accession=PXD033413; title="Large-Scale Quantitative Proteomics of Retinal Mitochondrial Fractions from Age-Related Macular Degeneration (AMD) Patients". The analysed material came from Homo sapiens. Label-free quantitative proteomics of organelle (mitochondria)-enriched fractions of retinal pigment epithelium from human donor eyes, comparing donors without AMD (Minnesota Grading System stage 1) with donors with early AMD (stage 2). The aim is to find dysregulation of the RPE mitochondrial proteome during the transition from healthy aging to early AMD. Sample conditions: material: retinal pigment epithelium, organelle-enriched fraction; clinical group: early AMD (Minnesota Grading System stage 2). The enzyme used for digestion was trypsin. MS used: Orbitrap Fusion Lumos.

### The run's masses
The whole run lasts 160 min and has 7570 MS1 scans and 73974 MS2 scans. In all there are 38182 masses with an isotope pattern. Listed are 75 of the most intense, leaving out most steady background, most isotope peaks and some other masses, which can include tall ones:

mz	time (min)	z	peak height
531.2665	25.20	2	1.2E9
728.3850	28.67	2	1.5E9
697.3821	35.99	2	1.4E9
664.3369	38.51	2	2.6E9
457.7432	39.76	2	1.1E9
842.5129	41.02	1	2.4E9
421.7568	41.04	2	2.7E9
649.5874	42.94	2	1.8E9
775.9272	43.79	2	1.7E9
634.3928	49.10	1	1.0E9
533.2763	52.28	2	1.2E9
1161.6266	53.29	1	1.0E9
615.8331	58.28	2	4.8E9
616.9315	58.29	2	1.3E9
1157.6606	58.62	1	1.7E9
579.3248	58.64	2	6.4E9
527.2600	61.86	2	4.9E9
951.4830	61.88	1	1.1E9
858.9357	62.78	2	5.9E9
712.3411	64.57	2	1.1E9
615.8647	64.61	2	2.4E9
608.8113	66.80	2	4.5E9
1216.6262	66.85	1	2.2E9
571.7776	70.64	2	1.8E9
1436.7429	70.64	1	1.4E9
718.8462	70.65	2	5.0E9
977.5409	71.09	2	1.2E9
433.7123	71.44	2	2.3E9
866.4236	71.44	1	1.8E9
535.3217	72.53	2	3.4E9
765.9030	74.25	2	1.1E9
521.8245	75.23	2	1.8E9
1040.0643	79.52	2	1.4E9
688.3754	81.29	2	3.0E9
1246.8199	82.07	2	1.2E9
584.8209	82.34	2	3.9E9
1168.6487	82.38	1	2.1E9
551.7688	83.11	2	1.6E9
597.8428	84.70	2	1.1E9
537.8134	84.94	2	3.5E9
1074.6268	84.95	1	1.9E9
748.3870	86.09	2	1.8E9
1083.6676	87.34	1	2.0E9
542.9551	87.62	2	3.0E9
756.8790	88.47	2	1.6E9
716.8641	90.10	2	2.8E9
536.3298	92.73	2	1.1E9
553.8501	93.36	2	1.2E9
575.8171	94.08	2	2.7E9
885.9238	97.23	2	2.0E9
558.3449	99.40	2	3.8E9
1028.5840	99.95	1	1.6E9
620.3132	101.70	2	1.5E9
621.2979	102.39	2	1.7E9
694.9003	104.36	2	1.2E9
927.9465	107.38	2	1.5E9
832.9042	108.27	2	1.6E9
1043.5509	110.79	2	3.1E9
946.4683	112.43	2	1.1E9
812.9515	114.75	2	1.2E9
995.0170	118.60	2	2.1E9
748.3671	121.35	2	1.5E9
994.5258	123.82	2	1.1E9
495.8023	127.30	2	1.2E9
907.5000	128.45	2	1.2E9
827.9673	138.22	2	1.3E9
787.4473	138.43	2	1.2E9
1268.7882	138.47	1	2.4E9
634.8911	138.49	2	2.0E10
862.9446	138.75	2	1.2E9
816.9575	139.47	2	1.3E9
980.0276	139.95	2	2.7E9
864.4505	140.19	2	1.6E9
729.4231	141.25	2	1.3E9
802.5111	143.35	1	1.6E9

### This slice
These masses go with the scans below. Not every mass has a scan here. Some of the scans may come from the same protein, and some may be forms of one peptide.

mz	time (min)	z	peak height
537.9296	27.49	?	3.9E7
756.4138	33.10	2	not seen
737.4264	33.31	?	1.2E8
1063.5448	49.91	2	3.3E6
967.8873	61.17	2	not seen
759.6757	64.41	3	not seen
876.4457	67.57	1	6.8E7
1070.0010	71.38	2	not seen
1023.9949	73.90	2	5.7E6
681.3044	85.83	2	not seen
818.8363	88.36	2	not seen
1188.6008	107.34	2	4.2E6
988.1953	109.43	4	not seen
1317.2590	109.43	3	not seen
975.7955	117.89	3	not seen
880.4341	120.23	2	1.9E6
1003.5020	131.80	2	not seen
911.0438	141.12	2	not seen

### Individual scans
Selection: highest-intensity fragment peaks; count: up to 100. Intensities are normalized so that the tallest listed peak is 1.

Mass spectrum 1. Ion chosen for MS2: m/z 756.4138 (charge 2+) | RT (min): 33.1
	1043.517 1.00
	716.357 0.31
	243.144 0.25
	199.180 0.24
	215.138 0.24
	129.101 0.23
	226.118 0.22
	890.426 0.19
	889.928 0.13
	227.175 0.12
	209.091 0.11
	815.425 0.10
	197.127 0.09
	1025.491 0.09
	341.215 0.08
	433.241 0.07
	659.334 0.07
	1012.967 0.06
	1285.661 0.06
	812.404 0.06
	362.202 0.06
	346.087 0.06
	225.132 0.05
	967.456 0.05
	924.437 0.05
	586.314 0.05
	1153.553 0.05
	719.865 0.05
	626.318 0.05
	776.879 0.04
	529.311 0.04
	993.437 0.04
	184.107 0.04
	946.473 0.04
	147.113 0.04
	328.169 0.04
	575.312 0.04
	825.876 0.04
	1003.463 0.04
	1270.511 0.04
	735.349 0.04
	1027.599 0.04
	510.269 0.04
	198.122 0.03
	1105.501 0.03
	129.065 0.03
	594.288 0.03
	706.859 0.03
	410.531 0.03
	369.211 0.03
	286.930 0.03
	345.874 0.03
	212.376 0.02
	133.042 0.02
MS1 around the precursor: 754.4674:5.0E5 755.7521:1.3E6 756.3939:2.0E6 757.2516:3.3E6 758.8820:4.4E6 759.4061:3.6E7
Sequences that fit:
1. LINKPMVGPEAGGTK	very strong, 99%
Source protein: STE20-like serine/threonine-protein kinase (SLK, Q9H2G2)
Peak labels: 129.065 internal-AG | 129.101 y1-H2O | 147.113 y1 | 199.180 a2 | 227.175 b2 | 243.144 internal-NK | 328.169 internal-PMV | 341.215 b3 | 362.202 y4 | 433.241 y5 | 586.314 y12++ | 659.334 y7 | 716.357 y8 | 815.425 y9 | 946.473 y10 | 1043.517 y11 | 1285.661 y13

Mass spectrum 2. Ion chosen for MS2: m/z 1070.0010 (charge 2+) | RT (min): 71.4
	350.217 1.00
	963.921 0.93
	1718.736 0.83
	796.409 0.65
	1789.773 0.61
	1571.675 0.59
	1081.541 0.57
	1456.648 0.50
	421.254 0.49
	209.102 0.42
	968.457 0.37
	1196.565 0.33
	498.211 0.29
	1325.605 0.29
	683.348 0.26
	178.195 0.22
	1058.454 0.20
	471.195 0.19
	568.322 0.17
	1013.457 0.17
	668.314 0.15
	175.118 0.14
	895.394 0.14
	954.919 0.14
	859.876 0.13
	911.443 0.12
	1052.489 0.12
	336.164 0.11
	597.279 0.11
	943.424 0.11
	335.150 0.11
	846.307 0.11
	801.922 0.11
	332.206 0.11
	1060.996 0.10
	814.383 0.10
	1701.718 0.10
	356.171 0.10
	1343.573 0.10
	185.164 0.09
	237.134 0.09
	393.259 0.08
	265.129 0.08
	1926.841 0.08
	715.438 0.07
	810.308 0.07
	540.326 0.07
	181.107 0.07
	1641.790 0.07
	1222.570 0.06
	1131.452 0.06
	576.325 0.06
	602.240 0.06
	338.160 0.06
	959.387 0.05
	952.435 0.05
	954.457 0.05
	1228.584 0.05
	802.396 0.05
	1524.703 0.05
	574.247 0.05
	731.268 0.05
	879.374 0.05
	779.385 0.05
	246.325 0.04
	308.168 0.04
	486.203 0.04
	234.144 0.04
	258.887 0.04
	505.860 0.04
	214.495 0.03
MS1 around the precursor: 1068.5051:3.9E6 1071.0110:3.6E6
Sequences that fit:
1. IVHAFDMEDLGDKAVYC(cam)R	very strong, 99%
Source protein: CDGSH iron-sulfur domain-containing protein 1 (CISD1, Q9NZ45)
Peak labels: 175.118 y1 | 181.107 internal-HA-CO | 185.164 a2 | 209.102 internal-HA | 237.134 internal-VH | 308.168 internal-VHA | 332.206 b3-H2O | 335.150 y2 | 350.217 b3 | 356.171 internal-HAF | 393.259 a4 | 421.254 b4 | 471.195 internal-HAFD | 498.211 y3 | 540.326 a5 | 568.322 b5 | 597.279 y4 | 668.314 y5 | 683.348 b6 | 779.385 y6-NH3 | 796.409 y6 | 814.383 b7 | 859.876 y14++ | 895.394 y15++ | 911.443 y7 | 943.424 b8 | 954.919 y16-H2O++ | 963.921 y16++ | 968.457 y8 | 1013.457 y17++ | 1058.454 b9 | 1060.996 p-H2O++ | 1081.541 y9 | 1196.565 y10 | 1325.605 y11 | 1343.573 b12 | 1456.648 y12 | 1524.703 b14-H2O | 1571.675 y13 | 1641.790 b15 | 1701.718 y14-NH3 | 1718.736 y14 | 1789.773 y15 | 1926.841 y16

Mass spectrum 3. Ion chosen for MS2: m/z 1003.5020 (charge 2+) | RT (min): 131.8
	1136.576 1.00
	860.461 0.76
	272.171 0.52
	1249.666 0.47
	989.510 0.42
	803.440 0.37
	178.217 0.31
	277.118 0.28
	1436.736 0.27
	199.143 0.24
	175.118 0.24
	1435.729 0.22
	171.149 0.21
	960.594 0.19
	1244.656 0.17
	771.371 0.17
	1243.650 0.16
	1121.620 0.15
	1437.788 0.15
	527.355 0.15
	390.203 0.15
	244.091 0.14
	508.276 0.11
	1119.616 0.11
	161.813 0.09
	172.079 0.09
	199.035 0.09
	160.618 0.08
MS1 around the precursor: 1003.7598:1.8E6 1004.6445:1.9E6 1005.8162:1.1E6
Sequences that fit:
1. VVAGDEWLFEGPGTYIPR	very strong, 99%
Source protein: Major vault protein (MVP, Q14764)
Peak labels: 171.149 a2 | 175.118 y1 | 199.143 b2 | 244.091 internal-AGD | 272.171 y2 | 277.118 internal-FE | 390.203 internal-LFE | 803.440 y7 | 860.461 y8 | 989.510 y9 | 1136.576 y10 | 1249.666 y11 | 1435.729 y12 | 1436.736 y12 isotope

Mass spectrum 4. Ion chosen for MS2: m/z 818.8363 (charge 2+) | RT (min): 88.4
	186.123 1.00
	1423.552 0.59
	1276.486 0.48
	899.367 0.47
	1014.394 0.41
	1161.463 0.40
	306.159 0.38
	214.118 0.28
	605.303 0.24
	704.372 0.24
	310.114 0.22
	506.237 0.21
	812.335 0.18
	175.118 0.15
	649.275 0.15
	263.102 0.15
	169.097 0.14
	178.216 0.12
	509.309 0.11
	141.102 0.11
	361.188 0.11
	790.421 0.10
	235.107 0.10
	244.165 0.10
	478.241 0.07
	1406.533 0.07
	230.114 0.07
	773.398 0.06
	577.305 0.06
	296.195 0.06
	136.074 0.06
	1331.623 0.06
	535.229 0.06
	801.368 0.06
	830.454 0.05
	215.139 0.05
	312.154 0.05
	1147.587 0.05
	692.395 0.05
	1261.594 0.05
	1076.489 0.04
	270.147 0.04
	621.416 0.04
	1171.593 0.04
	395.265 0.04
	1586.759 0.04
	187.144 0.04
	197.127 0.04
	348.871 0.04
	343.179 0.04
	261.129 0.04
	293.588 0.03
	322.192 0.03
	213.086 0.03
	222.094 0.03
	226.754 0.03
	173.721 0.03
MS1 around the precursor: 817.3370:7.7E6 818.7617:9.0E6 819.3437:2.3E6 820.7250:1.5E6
Sequences that fit:
1. NVFDFDSYNNDMR	very strong, 99%
Source protein: von Willebrand factor A domain-containing protein 8 (VWA8, A3KMH1)
Peak labels: 136.074 Y immonium | 175.118 y1 | 186.123 a2 | 214.118 b2 | 235.107 internal-FD-CO | 263.102 internal-FD | 306.159 y2 | 343.179 b3-H2O | 361.188 b3 | 535.229 y4 | 649.275 y5 | 812.335 y6 | 899.367 y7 | 1014.394 y8 | 1161.463 y9 | 1276.486 y10 | 1406.533 y11-NH3 | 1423.552 y11

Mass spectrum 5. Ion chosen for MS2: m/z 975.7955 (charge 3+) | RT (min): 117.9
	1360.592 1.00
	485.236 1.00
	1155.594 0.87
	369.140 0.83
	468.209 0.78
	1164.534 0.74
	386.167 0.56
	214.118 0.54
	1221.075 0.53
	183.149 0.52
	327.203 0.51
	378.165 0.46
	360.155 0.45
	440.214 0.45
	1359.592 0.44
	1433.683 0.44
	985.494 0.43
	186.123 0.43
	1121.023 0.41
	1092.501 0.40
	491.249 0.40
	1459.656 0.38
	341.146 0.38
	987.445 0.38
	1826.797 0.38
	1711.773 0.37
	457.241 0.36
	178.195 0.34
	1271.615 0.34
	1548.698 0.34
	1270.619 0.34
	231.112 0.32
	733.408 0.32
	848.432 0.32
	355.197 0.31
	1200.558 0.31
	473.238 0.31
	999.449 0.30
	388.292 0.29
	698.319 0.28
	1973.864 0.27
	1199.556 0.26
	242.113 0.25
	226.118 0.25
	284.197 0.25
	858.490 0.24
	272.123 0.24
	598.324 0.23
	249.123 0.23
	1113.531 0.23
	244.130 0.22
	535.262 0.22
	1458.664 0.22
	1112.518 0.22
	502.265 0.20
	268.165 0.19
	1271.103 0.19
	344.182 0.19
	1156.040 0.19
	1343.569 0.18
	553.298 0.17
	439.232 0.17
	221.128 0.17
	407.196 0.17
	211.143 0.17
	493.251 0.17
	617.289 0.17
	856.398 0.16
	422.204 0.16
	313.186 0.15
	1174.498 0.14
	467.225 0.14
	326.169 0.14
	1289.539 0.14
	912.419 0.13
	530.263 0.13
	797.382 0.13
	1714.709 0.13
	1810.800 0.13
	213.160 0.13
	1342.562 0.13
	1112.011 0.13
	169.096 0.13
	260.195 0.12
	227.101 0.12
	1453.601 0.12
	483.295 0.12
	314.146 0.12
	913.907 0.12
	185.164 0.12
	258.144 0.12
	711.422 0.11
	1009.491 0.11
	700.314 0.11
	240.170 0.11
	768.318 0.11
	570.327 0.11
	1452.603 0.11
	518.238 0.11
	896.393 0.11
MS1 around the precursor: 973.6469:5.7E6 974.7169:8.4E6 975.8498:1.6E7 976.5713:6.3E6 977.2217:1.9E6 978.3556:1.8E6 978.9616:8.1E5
Sequences that fit:
1. N(deam)GVNVISGPIFDYDYDGLHDTEDKIK	strong, 95%
Source protein: Autotaxin (ENPP2, Q13822)
Peak labels: 183.149 internal-PI-CO | 185.164 internal-VI-CO | 186.123 internal-VN-CO | 211.143 internal-PI | 213.160 internal-VI | 214.118 internal-VN | 242.113 internal-SGP | 244.130 a3 | 258.144 internal-ISG | 260.195 y2 | 268.165 internal-GPI | 272.123 b3 | 313.186 internal-VNV | 327.203 internal-NVI | 355.197 internal-ISGP | 369.140 b4-NH3 | 386.167 b4 | 388.292 y3 | 457.241 a5 | 467.225 b5-H2O | 468.209 b5-NH3 | 473.238 internal-PIFD | 485.236 b5 | 493.251 y8++ | 570.327 a6 | 598.324 b6 | 733.408 y6 | 848.432 y7 | 856.398 y14++ | 913.907 y15++ | 985.494 y8 | 987.445 y16++ | 1092.501 y18++ | 1112.011 y19-H2O++ | 1112.518 y19-NH3++ | 1121.023 y19++ | 1155.594 y10 | 1156.040 y20-NH3++ | 1164.534 y20++ | 1221.075 y21++ | 1270.619 y11 | 1271.615 y11 isotope | 1433.683 y12 | 1548.698 y13 | 1711.773 y14 | 1810.800 b17-NH3 | 1826.797 y15 | 1973.864 y16

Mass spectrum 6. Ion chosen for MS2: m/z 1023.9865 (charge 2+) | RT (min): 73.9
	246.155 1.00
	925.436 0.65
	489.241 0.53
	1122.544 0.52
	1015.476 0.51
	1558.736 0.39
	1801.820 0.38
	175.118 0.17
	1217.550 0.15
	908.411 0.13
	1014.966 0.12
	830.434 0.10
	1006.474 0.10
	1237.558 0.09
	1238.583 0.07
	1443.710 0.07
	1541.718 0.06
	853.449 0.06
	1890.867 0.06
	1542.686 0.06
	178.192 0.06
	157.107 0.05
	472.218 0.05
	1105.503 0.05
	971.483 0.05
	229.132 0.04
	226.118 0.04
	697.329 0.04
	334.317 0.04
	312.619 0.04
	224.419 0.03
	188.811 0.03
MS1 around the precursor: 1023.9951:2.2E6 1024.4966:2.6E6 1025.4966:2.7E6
Sequences that fit:
1. RAED(-h2o)GSVIDYELIDQDAR	weak, 55%
2. RAEDGS(-h2o)VIDYELIDQDAR	very weak, 20%
3. RAE(-h2o)DGSVIDYELIDQDAR	very weak, 10%
4. something else	very weak, 15%
These differ only in where the modification sits.
Source protein: Annexin A2 (ANXA2, P07355)
Peak labels, assuming the first: 157.107 y1-H2O | 175.118 y1 | 229.132 y2-NH3 | 246.155 y2 | 472.218 y4-NH3 | 489.241 y4 | 697.329 b7 | 830.434 y7 | 908.411 b9-NH3 | 925.436 b9 | 1015.476 p-NH3++ | 1122.544 y9 | 1217.550 b11 | 1237.558 y10 | 1443.710 b13 | 1541.718 b14-NH3 | 1558.736 b14 | 1801.820 b16 | 1890.867 y17

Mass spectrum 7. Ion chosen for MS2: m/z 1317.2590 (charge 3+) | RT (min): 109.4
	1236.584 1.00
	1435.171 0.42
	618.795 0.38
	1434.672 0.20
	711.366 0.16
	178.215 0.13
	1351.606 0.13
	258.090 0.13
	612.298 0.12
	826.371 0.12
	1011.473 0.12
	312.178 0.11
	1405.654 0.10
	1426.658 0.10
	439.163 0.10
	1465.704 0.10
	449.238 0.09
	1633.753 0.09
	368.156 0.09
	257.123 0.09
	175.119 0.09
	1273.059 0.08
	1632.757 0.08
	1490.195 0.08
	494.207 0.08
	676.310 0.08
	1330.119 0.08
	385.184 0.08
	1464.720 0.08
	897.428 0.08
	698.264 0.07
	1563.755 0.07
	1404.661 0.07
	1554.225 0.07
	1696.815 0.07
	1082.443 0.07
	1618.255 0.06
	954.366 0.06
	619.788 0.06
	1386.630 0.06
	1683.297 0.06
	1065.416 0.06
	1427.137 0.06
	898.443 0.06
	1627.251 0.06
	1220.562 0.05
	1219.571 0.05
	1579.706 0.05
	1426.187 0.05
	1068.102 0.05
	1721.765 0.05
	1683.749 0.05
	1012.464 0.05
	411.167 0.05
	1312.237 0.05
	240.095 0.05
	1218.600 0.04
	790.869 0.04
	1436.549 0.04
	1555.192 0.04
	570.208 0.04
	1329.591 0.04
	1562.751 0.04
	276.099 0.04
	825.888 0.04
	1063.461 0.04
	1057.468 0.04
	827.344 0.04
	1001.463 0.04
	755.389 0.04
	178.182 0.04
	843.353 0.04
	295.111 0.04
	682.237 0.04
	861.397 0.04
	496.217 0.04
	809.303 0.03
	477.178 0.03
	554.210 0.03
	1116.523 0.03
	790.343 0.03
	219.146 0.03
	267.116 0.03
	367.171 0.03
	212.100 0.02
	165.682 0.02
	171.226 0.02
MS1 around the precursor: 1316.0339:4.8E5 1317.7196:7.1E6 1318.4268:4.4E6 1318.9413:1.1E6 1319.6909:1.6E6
Sequences that fit:
1. GSMYMQQQQPLLSTQDFNMAADIDPQNADVYHHR	very strong, 99%
Source protein: Mitochondrial import receptor subunit TOM70 (TOMM70, O94826)
Peak labels: 175.119 y1 | 257.123 internal-QQ | 258.090 b3-H2O | 267.116 internal-MY-CO | 276.099 b3 | 295.111 internal-MY | 312.178 y2 | 385.184 internal-QQQ | 411.167 a4 | 439.163 b4 | 449.238 y3 | 554.210 internal-MYMQ | 570.208 b5 | 612.298 y4 | 618.795 y10++ | 676.310 y11++ | 698.264 b6 | 711.366 y5 | 809.303 b7-NH3 | 825.888 y14++ | 861.397 y15++ | 897.428 y7 | 954.366 b8 | 1011.473 y8 | 1057.468 y18++ | 1065.416 b9-NH3 | 1082.443 b9 | 1219.571 y10-NH3 | 1220.562 y21-H2O++ | 1236.584 y10 | 1273.059 y22++ | 1329.591 y23++ | 1351.606 y11 | 1405.654 b12 | 1434.672 y25++ | 1435.171 y25++ isotope | 1464.720 y12 | 1490.195 y26-NH3++ | 1554.225 y27-NH3++ | 1562.751 y27++ | 1579.706 y13 | 1618.255 y28-NH3++ | 1632.757 y14-H2O | 1633.753 y14-NH3 | 1721.765 b15

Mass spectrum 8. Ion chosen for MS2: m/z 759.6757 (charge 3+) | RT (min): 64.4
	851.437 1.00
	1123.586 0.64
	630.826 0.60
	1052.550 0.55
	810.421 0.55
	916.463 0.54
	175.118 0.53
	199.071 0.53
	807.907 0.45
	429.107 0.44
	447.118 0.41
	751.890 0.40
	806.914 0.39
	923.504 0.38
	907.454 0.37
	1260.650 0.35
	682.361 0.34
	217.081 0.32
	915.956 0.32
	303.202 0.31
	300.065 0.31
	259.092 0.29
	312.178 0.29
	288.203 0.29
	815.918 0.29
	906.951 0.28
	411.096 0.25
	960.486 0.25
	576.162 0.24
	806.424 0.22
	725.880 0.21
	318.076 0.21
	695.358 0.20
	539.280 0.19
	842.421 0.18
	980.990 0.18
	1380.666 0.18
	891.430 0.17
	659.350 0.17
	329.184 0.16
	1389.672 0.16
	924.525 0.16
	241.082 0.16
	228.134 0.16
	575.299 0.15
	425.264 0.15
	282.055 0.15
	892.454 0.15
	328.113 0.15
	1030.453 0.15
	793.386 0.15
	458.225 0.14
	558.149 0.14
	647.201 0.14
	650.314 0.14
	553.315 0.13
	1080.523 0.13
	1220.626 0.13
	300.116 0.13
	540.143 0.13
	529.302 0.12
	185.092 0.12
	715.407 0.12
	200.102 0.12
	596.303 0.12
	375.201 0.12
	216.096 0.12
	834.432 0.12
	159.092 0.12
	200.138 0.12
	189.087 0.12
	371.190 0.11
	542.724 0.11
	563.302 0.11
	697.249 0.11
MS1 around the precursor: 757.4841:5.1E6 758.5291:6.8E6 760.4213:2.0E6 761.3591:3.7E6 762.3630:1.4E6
Sequences that fit:
1. C(pyrocam)SSEEAQLEHAELQEQLHR	moderate, 70%
2. something else	very weak, 30%
Source protein: FYVE and coiled-coil domain-containing protein 1 (FYCO1, Q9BQS8), if the peptide is right
Peak labels: 175.118 y1 | 189.087 internal-SE-CO | 199.071 internal-SE-H2O | 200.102 internal-AQ | 217.081 internal-SE | 241.082 internal-EE-H2O | 259.092 internal-EE | 300.065 b3-H2O | 312.178 y2 | 318.076 b3 | 371.190 internal-QLE | 425.264 y3 | 429.107 b4-H2O | 447.118 b4 | 553.315 y4 | 558.149 b5-H2O | 576.162 b5 | 630.826 y10++ | 647.201 b6 | 682.361 y5 | 751.890 y12++ | 793.386 y6-NH3 | 806.914 y13-H2O++ | 810.421 y6 | 815.918 y13++ | 851.437 y14++ | 906.951 y15-H2O++ | 907.454 y15-NH3++ | 915.956 y15++ | 916.463 y15++ isotope | 923.504 y7 | 1052.550 y8 | 1123.586 y9 | 1260.650 y10 | 1389.672 y11

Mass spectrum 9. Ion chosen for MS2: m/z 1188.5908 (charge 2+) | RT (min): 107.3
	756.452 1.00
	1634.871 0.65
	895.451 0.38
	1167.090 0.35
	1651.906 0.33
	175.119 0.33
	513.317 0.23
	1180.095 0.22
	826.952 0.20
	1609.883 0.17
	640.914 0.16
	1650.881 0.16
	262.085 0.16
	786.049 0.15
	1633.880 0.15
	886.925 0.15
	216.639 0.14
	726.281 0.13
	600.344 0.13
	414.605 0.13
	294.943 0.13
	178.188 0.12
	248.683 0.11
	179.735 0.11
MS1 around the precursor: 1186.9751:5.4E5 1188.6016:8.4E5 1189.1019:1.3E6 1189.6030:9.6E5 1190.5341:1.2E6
Sequences that fit:
1. TC(cam)FSMVPALQQELDSRPQLR	strong, 90%
Source protein: Isochorismatase domain-containing protein 2 (ISOC2, Q96AB3)
Peak labels: 175.119 y1 | 262.085 b2 | 513.317 y4 | 726.281 b6 | 756.452 y6 | 1180.095 p-NH3++ | 1633.880 y14-NH3 | 1650.881 y14

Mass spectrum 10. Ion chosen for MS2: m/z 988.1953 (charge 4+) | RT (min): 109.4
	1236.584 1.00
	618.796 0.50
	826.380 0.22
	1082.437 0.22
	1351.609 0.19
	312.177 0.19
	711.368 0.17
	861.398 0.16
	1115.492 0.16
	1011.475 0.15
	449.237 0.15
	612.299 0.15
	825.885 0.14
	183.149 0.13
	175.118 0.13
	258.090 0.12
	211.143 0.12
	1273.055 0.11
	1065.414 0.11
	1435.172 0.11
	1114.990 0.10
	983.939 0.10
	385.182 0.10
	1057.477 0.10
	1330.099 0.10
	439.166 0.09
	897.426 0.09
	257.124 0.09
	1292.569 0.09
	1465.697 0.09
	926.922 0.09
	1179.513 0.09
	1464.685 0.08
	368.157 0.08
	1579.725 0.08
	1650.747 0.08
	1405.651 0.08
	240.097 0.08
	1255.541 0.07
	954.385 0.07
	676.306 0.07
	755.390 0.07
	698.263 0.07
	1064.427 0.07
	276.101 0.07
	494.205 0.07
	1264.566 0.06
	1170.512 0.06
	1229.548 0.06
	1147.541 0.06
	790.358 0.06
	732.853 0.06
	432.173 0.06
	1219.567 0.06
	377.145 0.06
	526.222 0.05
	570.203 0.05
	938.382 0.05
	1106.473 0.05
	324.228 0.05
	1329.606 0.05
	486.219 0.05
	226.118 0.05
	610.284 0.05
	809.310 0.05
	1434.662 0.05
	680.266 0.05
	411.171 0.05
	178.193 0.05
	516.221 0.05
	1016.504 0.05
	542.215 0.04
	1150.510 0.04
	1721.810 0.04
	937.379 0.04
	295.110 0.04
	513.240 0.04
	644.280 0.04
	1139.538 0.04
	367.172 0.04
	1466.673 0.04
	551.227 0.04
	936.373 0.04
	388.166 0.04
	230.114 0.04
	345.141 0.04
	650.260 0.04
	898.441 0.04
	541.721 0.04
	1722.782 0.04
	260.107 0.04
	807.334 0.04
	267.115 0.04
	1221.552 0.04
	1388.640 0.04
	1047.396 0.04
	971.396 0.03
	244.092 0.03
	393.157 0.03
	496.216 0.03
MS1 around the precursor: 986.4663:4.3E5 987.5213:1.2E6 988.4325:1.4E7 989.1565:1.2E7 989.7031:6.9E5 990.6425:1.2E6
The same neutral mass as scan 7, at another charge and at about the same time. The peaks in common include that scan's y11++, y13, y14++, y15++, y18++, y22++, y23++ and y25++.
Sequences that fit:
1. GSMYMQQQQPLLSTQDFNMAADIDPQNADVYHHR	very strong, 99%
Source protein: Mitochondrial import receptor subunit TOM70 (TOMM70, O94826)
Peak labels: 175.118 y1 | 183.149 internal-PL-CO | 211.143 internal-PL | 226.118 internal-QP | 230.114 internal-TQ | 244.092 internal-QD | 257.124 internal-QQ | 258.090 b3-H2O | 260.107 internal-MQ | 267.115 internal-MY-CO | 276.101 b3 | 295.110 internal-MY | 312.177 y2 | 324.228 internal-PLL | 345.141 internal-TQD | 377.145 internal-DFN | 385.182 internal-QQQ | 388.166 internal-MQQ | 393.157 internal-FNM | 411.171 a4 | 432.173 internal-STQD | 439.166 b4 | 449.237 y3 | 513.240 internal-QQQQ | 516.221 internal-MQQQ | 526.222 internal-PQNAD | 551.227 internal-YMQQ | 570.203 b5 | 610.284 y10-NH3++ | 612.299 y4 | 618.796 y10++ | 676.306 y11++ | 698.263 b6 | 711.368 y5 | 732.853 y12++ | 790.358 y13++ | 825.885 y14++ | 826.380 y6 | 861.398 y15++ | 897.426 y7 | 926.922 y16++ | 936.373 b8-H2O | 937.379 b8-H2O isotope | 954.385 b8 | 983.939 y17++ | 1011.475 y8 | 1057.477 y18++ | 1064.427 b9-H2O | 1065.414 b9-NH3 | 1082.437 b9 | 1106.473 y19-NH3++ | 1114.990 y19++ | 1115.492 y19++ isotope | 1139.538 y9 | 1170.512 y20-NH3++ | 1219.567 y10-NH3 | 1229.548 y21++ | 1236.584 y10 | 1264.566 y22-NH3++ | 1273.055 y22++ | 1292.569 b11 | 1329.606 y23++ | 1330.099 y23++ isotope | 1351.609 y11 | 1388.640 b12-NH3 | 1405.651 b12 | 1434.662 y25++ | 1435.172 y25++ isotope | 1464.685 y12 | 1465.697 y12 isotope | 1579.725 y13 | 1650.747 y14 | 1721.810 b15

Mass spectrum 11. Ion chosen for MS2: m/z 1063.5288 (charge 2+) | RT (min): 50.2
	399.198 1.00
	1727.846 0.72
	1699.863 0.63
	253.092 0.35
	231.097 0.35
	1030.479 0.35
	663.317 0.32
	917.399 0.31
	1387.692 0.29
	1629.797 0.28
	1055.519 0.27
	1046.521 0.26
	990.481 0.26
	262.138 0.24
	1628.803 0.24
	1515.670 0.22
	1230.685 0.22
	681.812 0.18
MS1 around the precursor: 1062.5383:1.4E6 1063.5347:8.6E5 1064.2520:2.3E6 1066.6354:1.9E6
Sequences that fit:
1. LREEMEEITQQQLVHDK	strong, 90%
Source protein: Serine/threonine-protein kinase mTOR (MTOR, P42345)
Peak labels: 253.092 internal-HD | 262.138 y2 | 399.198 y3 | 917.399 b7 | 990.481 b16++ | 1030.479 b8 | 1628.803 b13 | 1629.797 b13 isotope | 1699.863 a14 | 1727.846 b14

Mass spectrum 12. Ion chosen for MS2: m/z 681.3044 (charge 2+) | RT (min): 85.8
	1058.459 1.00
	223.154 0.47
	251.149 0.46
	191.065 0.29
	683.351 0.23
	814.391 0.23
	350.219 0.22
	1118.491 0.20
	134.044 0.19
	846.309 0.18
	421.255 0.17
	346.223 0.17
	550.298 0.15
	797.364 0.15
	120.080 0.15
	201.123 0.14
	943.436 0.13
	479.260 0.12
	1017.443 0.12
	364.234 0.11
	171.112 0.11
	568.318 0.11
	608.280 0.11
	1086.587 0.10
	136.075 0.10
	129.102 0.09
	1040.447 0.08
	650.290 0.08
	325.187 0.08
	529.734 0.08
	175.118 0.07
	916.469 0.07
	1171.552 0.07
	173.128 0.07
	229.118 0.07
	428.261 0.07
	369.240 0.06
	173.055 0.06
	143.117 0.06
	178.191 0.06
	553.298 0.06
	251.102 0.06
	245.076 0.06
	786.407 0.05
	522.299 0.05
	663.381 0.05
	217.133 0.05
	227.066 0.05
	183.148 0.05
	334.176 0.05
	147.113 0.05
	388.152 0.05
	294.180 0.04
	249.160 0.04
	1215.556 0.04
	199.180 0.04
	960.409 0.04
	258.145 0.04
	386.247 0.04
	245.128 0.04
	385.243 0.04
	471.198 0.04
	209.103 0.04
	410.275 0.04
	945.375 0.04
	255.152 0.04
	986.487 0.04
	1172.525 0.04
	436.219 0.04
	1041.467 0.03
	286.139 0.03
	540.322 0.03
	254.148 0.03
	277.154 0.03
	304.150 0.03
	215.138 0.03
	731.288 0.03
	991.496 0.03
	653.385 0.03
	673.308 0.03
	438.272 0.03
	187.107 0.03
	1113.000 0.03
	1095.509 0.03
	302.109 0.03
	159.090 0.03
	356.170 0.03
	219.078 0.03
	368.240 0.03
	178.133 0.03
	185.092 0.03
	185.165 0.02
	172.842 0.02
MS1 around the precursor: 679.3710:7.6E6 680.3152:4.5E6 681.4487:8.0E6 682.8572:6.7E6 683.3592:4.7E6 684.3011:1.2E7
Compared with scan 2, this peptide measures about 777.39 Da lighter. The peaks in common include that scan's b3, b4, b5, b6, b7, b8 and b9. Shifted by that mass: scan 2's y7 to 134.044 (y1 here), y8 to 191.065 (y2 here), y9 to 304.150 (y3 here).
Sequences that fit:
1. IVHAFDMEDLGD	very strong, 98%
Source protein: CDGSH iron-sulfur domain-containing protein 1 (CISD1, Q9NZ45)
Peak labels: 120.080 F immonium | 134.044 y1 | 173.055 y2-H2O | 185.165 a2 | 191.065 y2 | 286.139 y3-H2O | 304.150 y3 | 350.219 b3 | 356.170 internal-HAF | 421.255 b4 | 471.198 internal-HAFD | 529.734 b9++ | 568.318 b5 | 683.351 b6 | 814.391 b7 | 943.436 b8 | 1040.447 b9-H2O | 1058.459 b9 | 1171.552 b10

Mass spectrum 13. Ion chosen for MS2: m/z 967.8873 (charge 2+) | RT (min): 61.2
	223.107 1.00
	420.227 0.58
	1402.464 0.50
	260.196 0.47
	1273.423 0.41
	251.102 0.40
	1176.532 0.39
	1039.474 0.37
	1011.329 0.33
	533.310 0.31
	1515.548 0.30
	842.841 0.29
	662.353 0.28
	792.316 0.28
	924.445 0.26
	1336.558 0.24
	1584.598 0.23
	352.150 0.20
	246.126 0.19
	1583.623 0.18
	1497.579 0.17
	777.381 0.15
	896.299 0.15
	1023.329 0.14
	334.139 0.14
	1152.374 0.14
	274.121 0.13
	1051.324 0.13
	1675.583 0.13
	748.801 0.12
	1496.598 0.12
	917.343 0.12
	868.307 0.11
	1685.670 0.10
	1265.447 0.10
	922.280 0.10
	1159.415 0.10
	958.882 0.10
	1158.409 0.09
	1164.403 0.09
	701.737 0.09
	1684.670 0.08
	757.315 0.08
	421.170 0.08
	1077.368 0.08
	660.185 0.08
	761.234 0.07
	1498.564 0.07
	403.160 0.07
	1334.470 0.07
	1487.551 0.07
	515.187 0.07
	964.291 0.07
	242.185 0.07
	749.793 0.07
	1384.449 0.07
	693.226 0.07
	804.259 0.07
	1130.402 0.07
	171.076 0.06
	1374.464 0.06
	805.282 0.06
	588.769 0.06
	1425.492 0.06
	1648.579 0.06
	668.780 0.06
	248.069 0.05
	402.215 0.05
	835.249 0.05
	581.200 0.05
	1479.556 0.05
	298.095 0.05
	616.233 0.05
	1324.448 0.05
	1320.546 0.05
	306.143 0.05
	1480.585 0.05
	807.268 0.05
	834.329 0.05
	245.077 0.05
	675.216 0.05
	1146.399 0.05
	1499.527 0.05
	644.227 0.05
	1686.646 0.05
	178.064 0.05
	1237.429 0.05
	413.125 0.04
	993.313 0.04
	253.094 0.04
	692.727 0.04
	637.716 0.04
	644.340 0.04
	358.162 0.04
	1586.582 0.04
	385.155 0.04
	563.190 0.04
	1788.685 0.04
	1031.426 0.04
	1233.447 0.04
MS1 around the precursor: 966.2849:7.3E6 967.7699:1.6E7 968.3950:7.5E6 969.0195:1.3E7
Sequences that fit:
1. SYTSC(cam)C(cam)HDFDELC(cam)LK	very strong, 99%
Source protein: Autotaxin (ENPP2, Q13822)
Peak labels: 223.107 a2 | 242.185 y2-H2O | 245.077 internal-DE | 246.126 internal-LC(cam)-CO | 248.069 internal-SC(cam) | 251.102 b2 | 253.094 internal-HD | 260.196 y2 | 274.121 internal-LC(cam) | 298.095 internal-C(cam)H | 334.139 b3-H2O | 352.150 b3 | 358.162 internal-DEL | 402.215 y3-H2O | 413.125 internal-C(cam)HD | 420.227 y3 | 421.170 b4-H2O | 515.187 internal-HDFD | 533.310 y4 | 581.200 b5-H2O | 588.769 y9++ | 644.340 y5-H2O | 662.353 y5 | 668.780 y10++ | 692.727 b11-H2O++ | 693.226 b11-H2O++ isotope | 701.737 b11++ | 748.801 y11++ | 777.381 y6 | 792.316 y12++ | 834.329 y13-NH3++ | 842.841 y13++ | 868.307 a7 | 896.299 b7 | 924.445 y7 | 958.882 p-H2O++ | 993.313 b8-H2O | 1011.329 b8 | 1039.474 y8 | 1176.532 y9 | 1273.423 b10 | 1336.558 y10 | 1374.464 a11 | 1384.449 b11-H2O | 1402.464 b11 | 1479.556 y11-NH3 | 1487.551 a12 | 1496.598 y11 | 1515.548 b12 | 1583.623 y12 | 1675.583 b13 | 1684.670 y13 | 1685.670 y13 isotope

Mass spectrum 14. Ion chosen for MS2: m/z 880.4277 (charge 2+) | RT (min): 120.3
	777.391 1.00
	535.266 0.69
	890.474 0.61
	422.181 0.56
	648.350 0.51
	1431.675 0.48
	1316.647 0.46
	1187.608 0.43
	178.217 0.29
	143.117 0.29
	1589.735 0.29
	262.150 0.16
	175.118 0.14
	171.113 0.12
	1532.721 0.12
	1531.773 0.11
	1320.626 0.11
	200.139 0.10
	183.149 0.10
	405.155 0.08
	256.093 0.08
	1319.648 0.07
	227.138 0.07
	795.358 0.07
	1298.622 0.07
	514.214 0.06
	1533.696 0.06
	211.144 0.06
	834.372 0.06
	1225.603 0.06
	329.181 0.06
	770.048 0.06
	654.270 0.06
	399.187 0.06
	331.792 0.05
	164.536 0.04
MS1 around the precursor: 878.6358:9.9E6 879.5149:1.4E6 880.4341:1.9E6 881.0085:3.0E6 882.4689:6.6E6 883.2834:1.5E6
Sequences that fit:
1. GLGTDED(-h2o)SLIEIIC(cam)SR	moderate, 70%
2. GLGTDEDS(-h2o)LIEIIC(cam)SR	very weak, 20%
These differ only in where the modification sits.
Source protein: Annexin A2 (ANXA2, P07355) (or a close relative)
Peak labels, assuming the first: 143.117 a2 | 171.113 b2 | 175.118 y1 | 200.139 a3 | 262.150 y2 | 329.181 b4 | 405.155 y3-NH3 | 422.181 y3 | 535.266 y4 | 648.350 y5 | 777.391 y6 | 890.474 y7 | 1187.608 y10 | 1225.603 b12 | 1316.647 y11 | 1431.675 y12 | 1532.721 y13 | 1589.735 y14

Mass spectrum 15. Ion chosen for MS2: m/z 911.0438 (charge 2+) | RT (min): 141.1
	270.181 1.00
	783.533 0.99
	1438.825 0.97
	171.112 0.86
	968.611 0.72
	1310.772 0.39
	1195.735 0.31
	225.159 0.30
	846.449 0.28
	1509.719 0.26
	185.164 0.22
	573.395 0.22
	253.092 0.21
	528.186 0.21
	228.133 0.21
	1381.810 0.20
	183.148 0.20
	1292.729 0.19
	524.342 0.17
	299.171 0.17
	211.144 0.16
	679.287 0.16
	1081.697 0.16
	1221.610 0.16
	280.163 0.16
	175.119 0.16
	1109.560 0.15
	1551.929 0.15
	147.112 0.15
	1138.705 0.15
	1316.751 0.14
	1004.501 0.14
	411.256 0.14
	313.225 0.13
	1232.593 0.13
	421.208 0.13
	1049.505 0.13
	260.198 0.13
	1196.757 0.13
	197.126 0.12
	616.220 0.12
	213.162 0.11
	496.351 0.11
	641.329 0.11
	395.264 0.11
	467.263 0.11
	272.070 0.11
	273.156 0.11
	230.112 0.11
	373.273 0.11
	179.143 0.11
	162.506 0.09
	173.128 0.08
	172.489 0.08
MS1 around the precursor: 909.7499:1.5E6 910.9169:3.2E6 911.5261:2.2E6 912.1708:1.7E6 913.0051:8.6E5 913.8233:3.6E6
Sequences that fit:
1. VAVLGAS(fo)GGIGQPLSLLLK	strong, 90%
Source protein: Malate dehydrogenase, mitochondrial (MDH2, P40926)
Peak labels: 147.112 y1 | 171.112 b2 | 183.148 internal-PL-CO | 211.144 internal-PL | 228.133 internal-GGI | 260.198 y2 | 270.181 b3 | 299.171 internal-IGQ | 411.256 internal-PLSL | 524.342 internal-PLSLL | 573.395 y5 | 783.533 y7 | 968.611 y9 | 1081.697 y10 | 1138.705 y11 | 1195.735 y12 | 1310.772 y13 | 1381.810 y14 | 1438.825 y15 | 1551.929 y16

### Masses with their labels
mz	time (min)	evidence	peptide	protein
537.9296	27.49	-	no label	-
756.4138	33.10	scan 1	LINKPMVGPEAGGTK	SLK
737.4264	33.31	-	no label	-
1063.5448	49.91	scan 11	LREEMEEITQQQLVHDK	MTOR
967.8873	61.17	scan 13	SYTSC(cam)C(cam)HDFDELC(cam)LK	ENPP2
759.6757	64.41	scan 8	C(pyrocam)SSEEAQLEHAELQEQLHR (uncertain)	FYCO1, if the peptide is right
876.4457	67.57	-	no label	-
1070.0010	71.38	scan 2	IVHAFDMEDLGDKAVYC(cam)R	CISD1
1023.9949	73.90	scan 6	RAED(-h2o)GSVIDYELIDQDAR (site uncertain)	ANXA2
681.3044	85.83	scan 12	IVHAFDMEDLGD	CISD1
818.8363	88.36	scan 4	NVFDFDSYNNDMR	VWA8
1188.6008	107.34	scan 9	TC(cam)FSMVPALQQELDSRPQLR	ISOC2
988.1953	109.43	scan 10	GSMYMQQQQPLLSTQDFNMAADIDPQNADVYHHR	TOMM70
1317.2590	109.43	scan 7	GSMYMQQQQPLLSTQDFNMAADIDPQNADVYHHR	TOMM70
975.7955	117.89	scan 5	N(deam)GVNVISGPIFDYDYDGLHDTEDKIK	ENPP2
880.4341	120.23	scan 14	GLGTDED(-h2o)SLIEIIC(cam)SR (site uncertain)	ANXA2 (or a close relative)
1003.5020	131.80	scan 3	VVAGDEWLFEGPGTYIPR	MVP
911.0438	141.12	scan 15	VAVLGAS(fo)GGIGQPLSLLLK	MDH2

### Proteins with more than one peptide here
- Scans 2 and 12: 2 peptides of CDGSH iron-sulfur domain-containing protein 1 (CISD1, Q9NZ45). These scans cover residues 56-73 of its 108 residues.
- Scans 5 and 13: 2 peptides of Autotaxin (ENPP2, Q13822). These scans cover residues 82-96 and 729-754 of its 863 residues.
- Scans 6 and 14: 2 peptides of Annexin A2 (ANXA2, P07355). These scans cover residues 120-135 and 179-196 of its 339 residues. 1 of the peptides could also come from a close relative.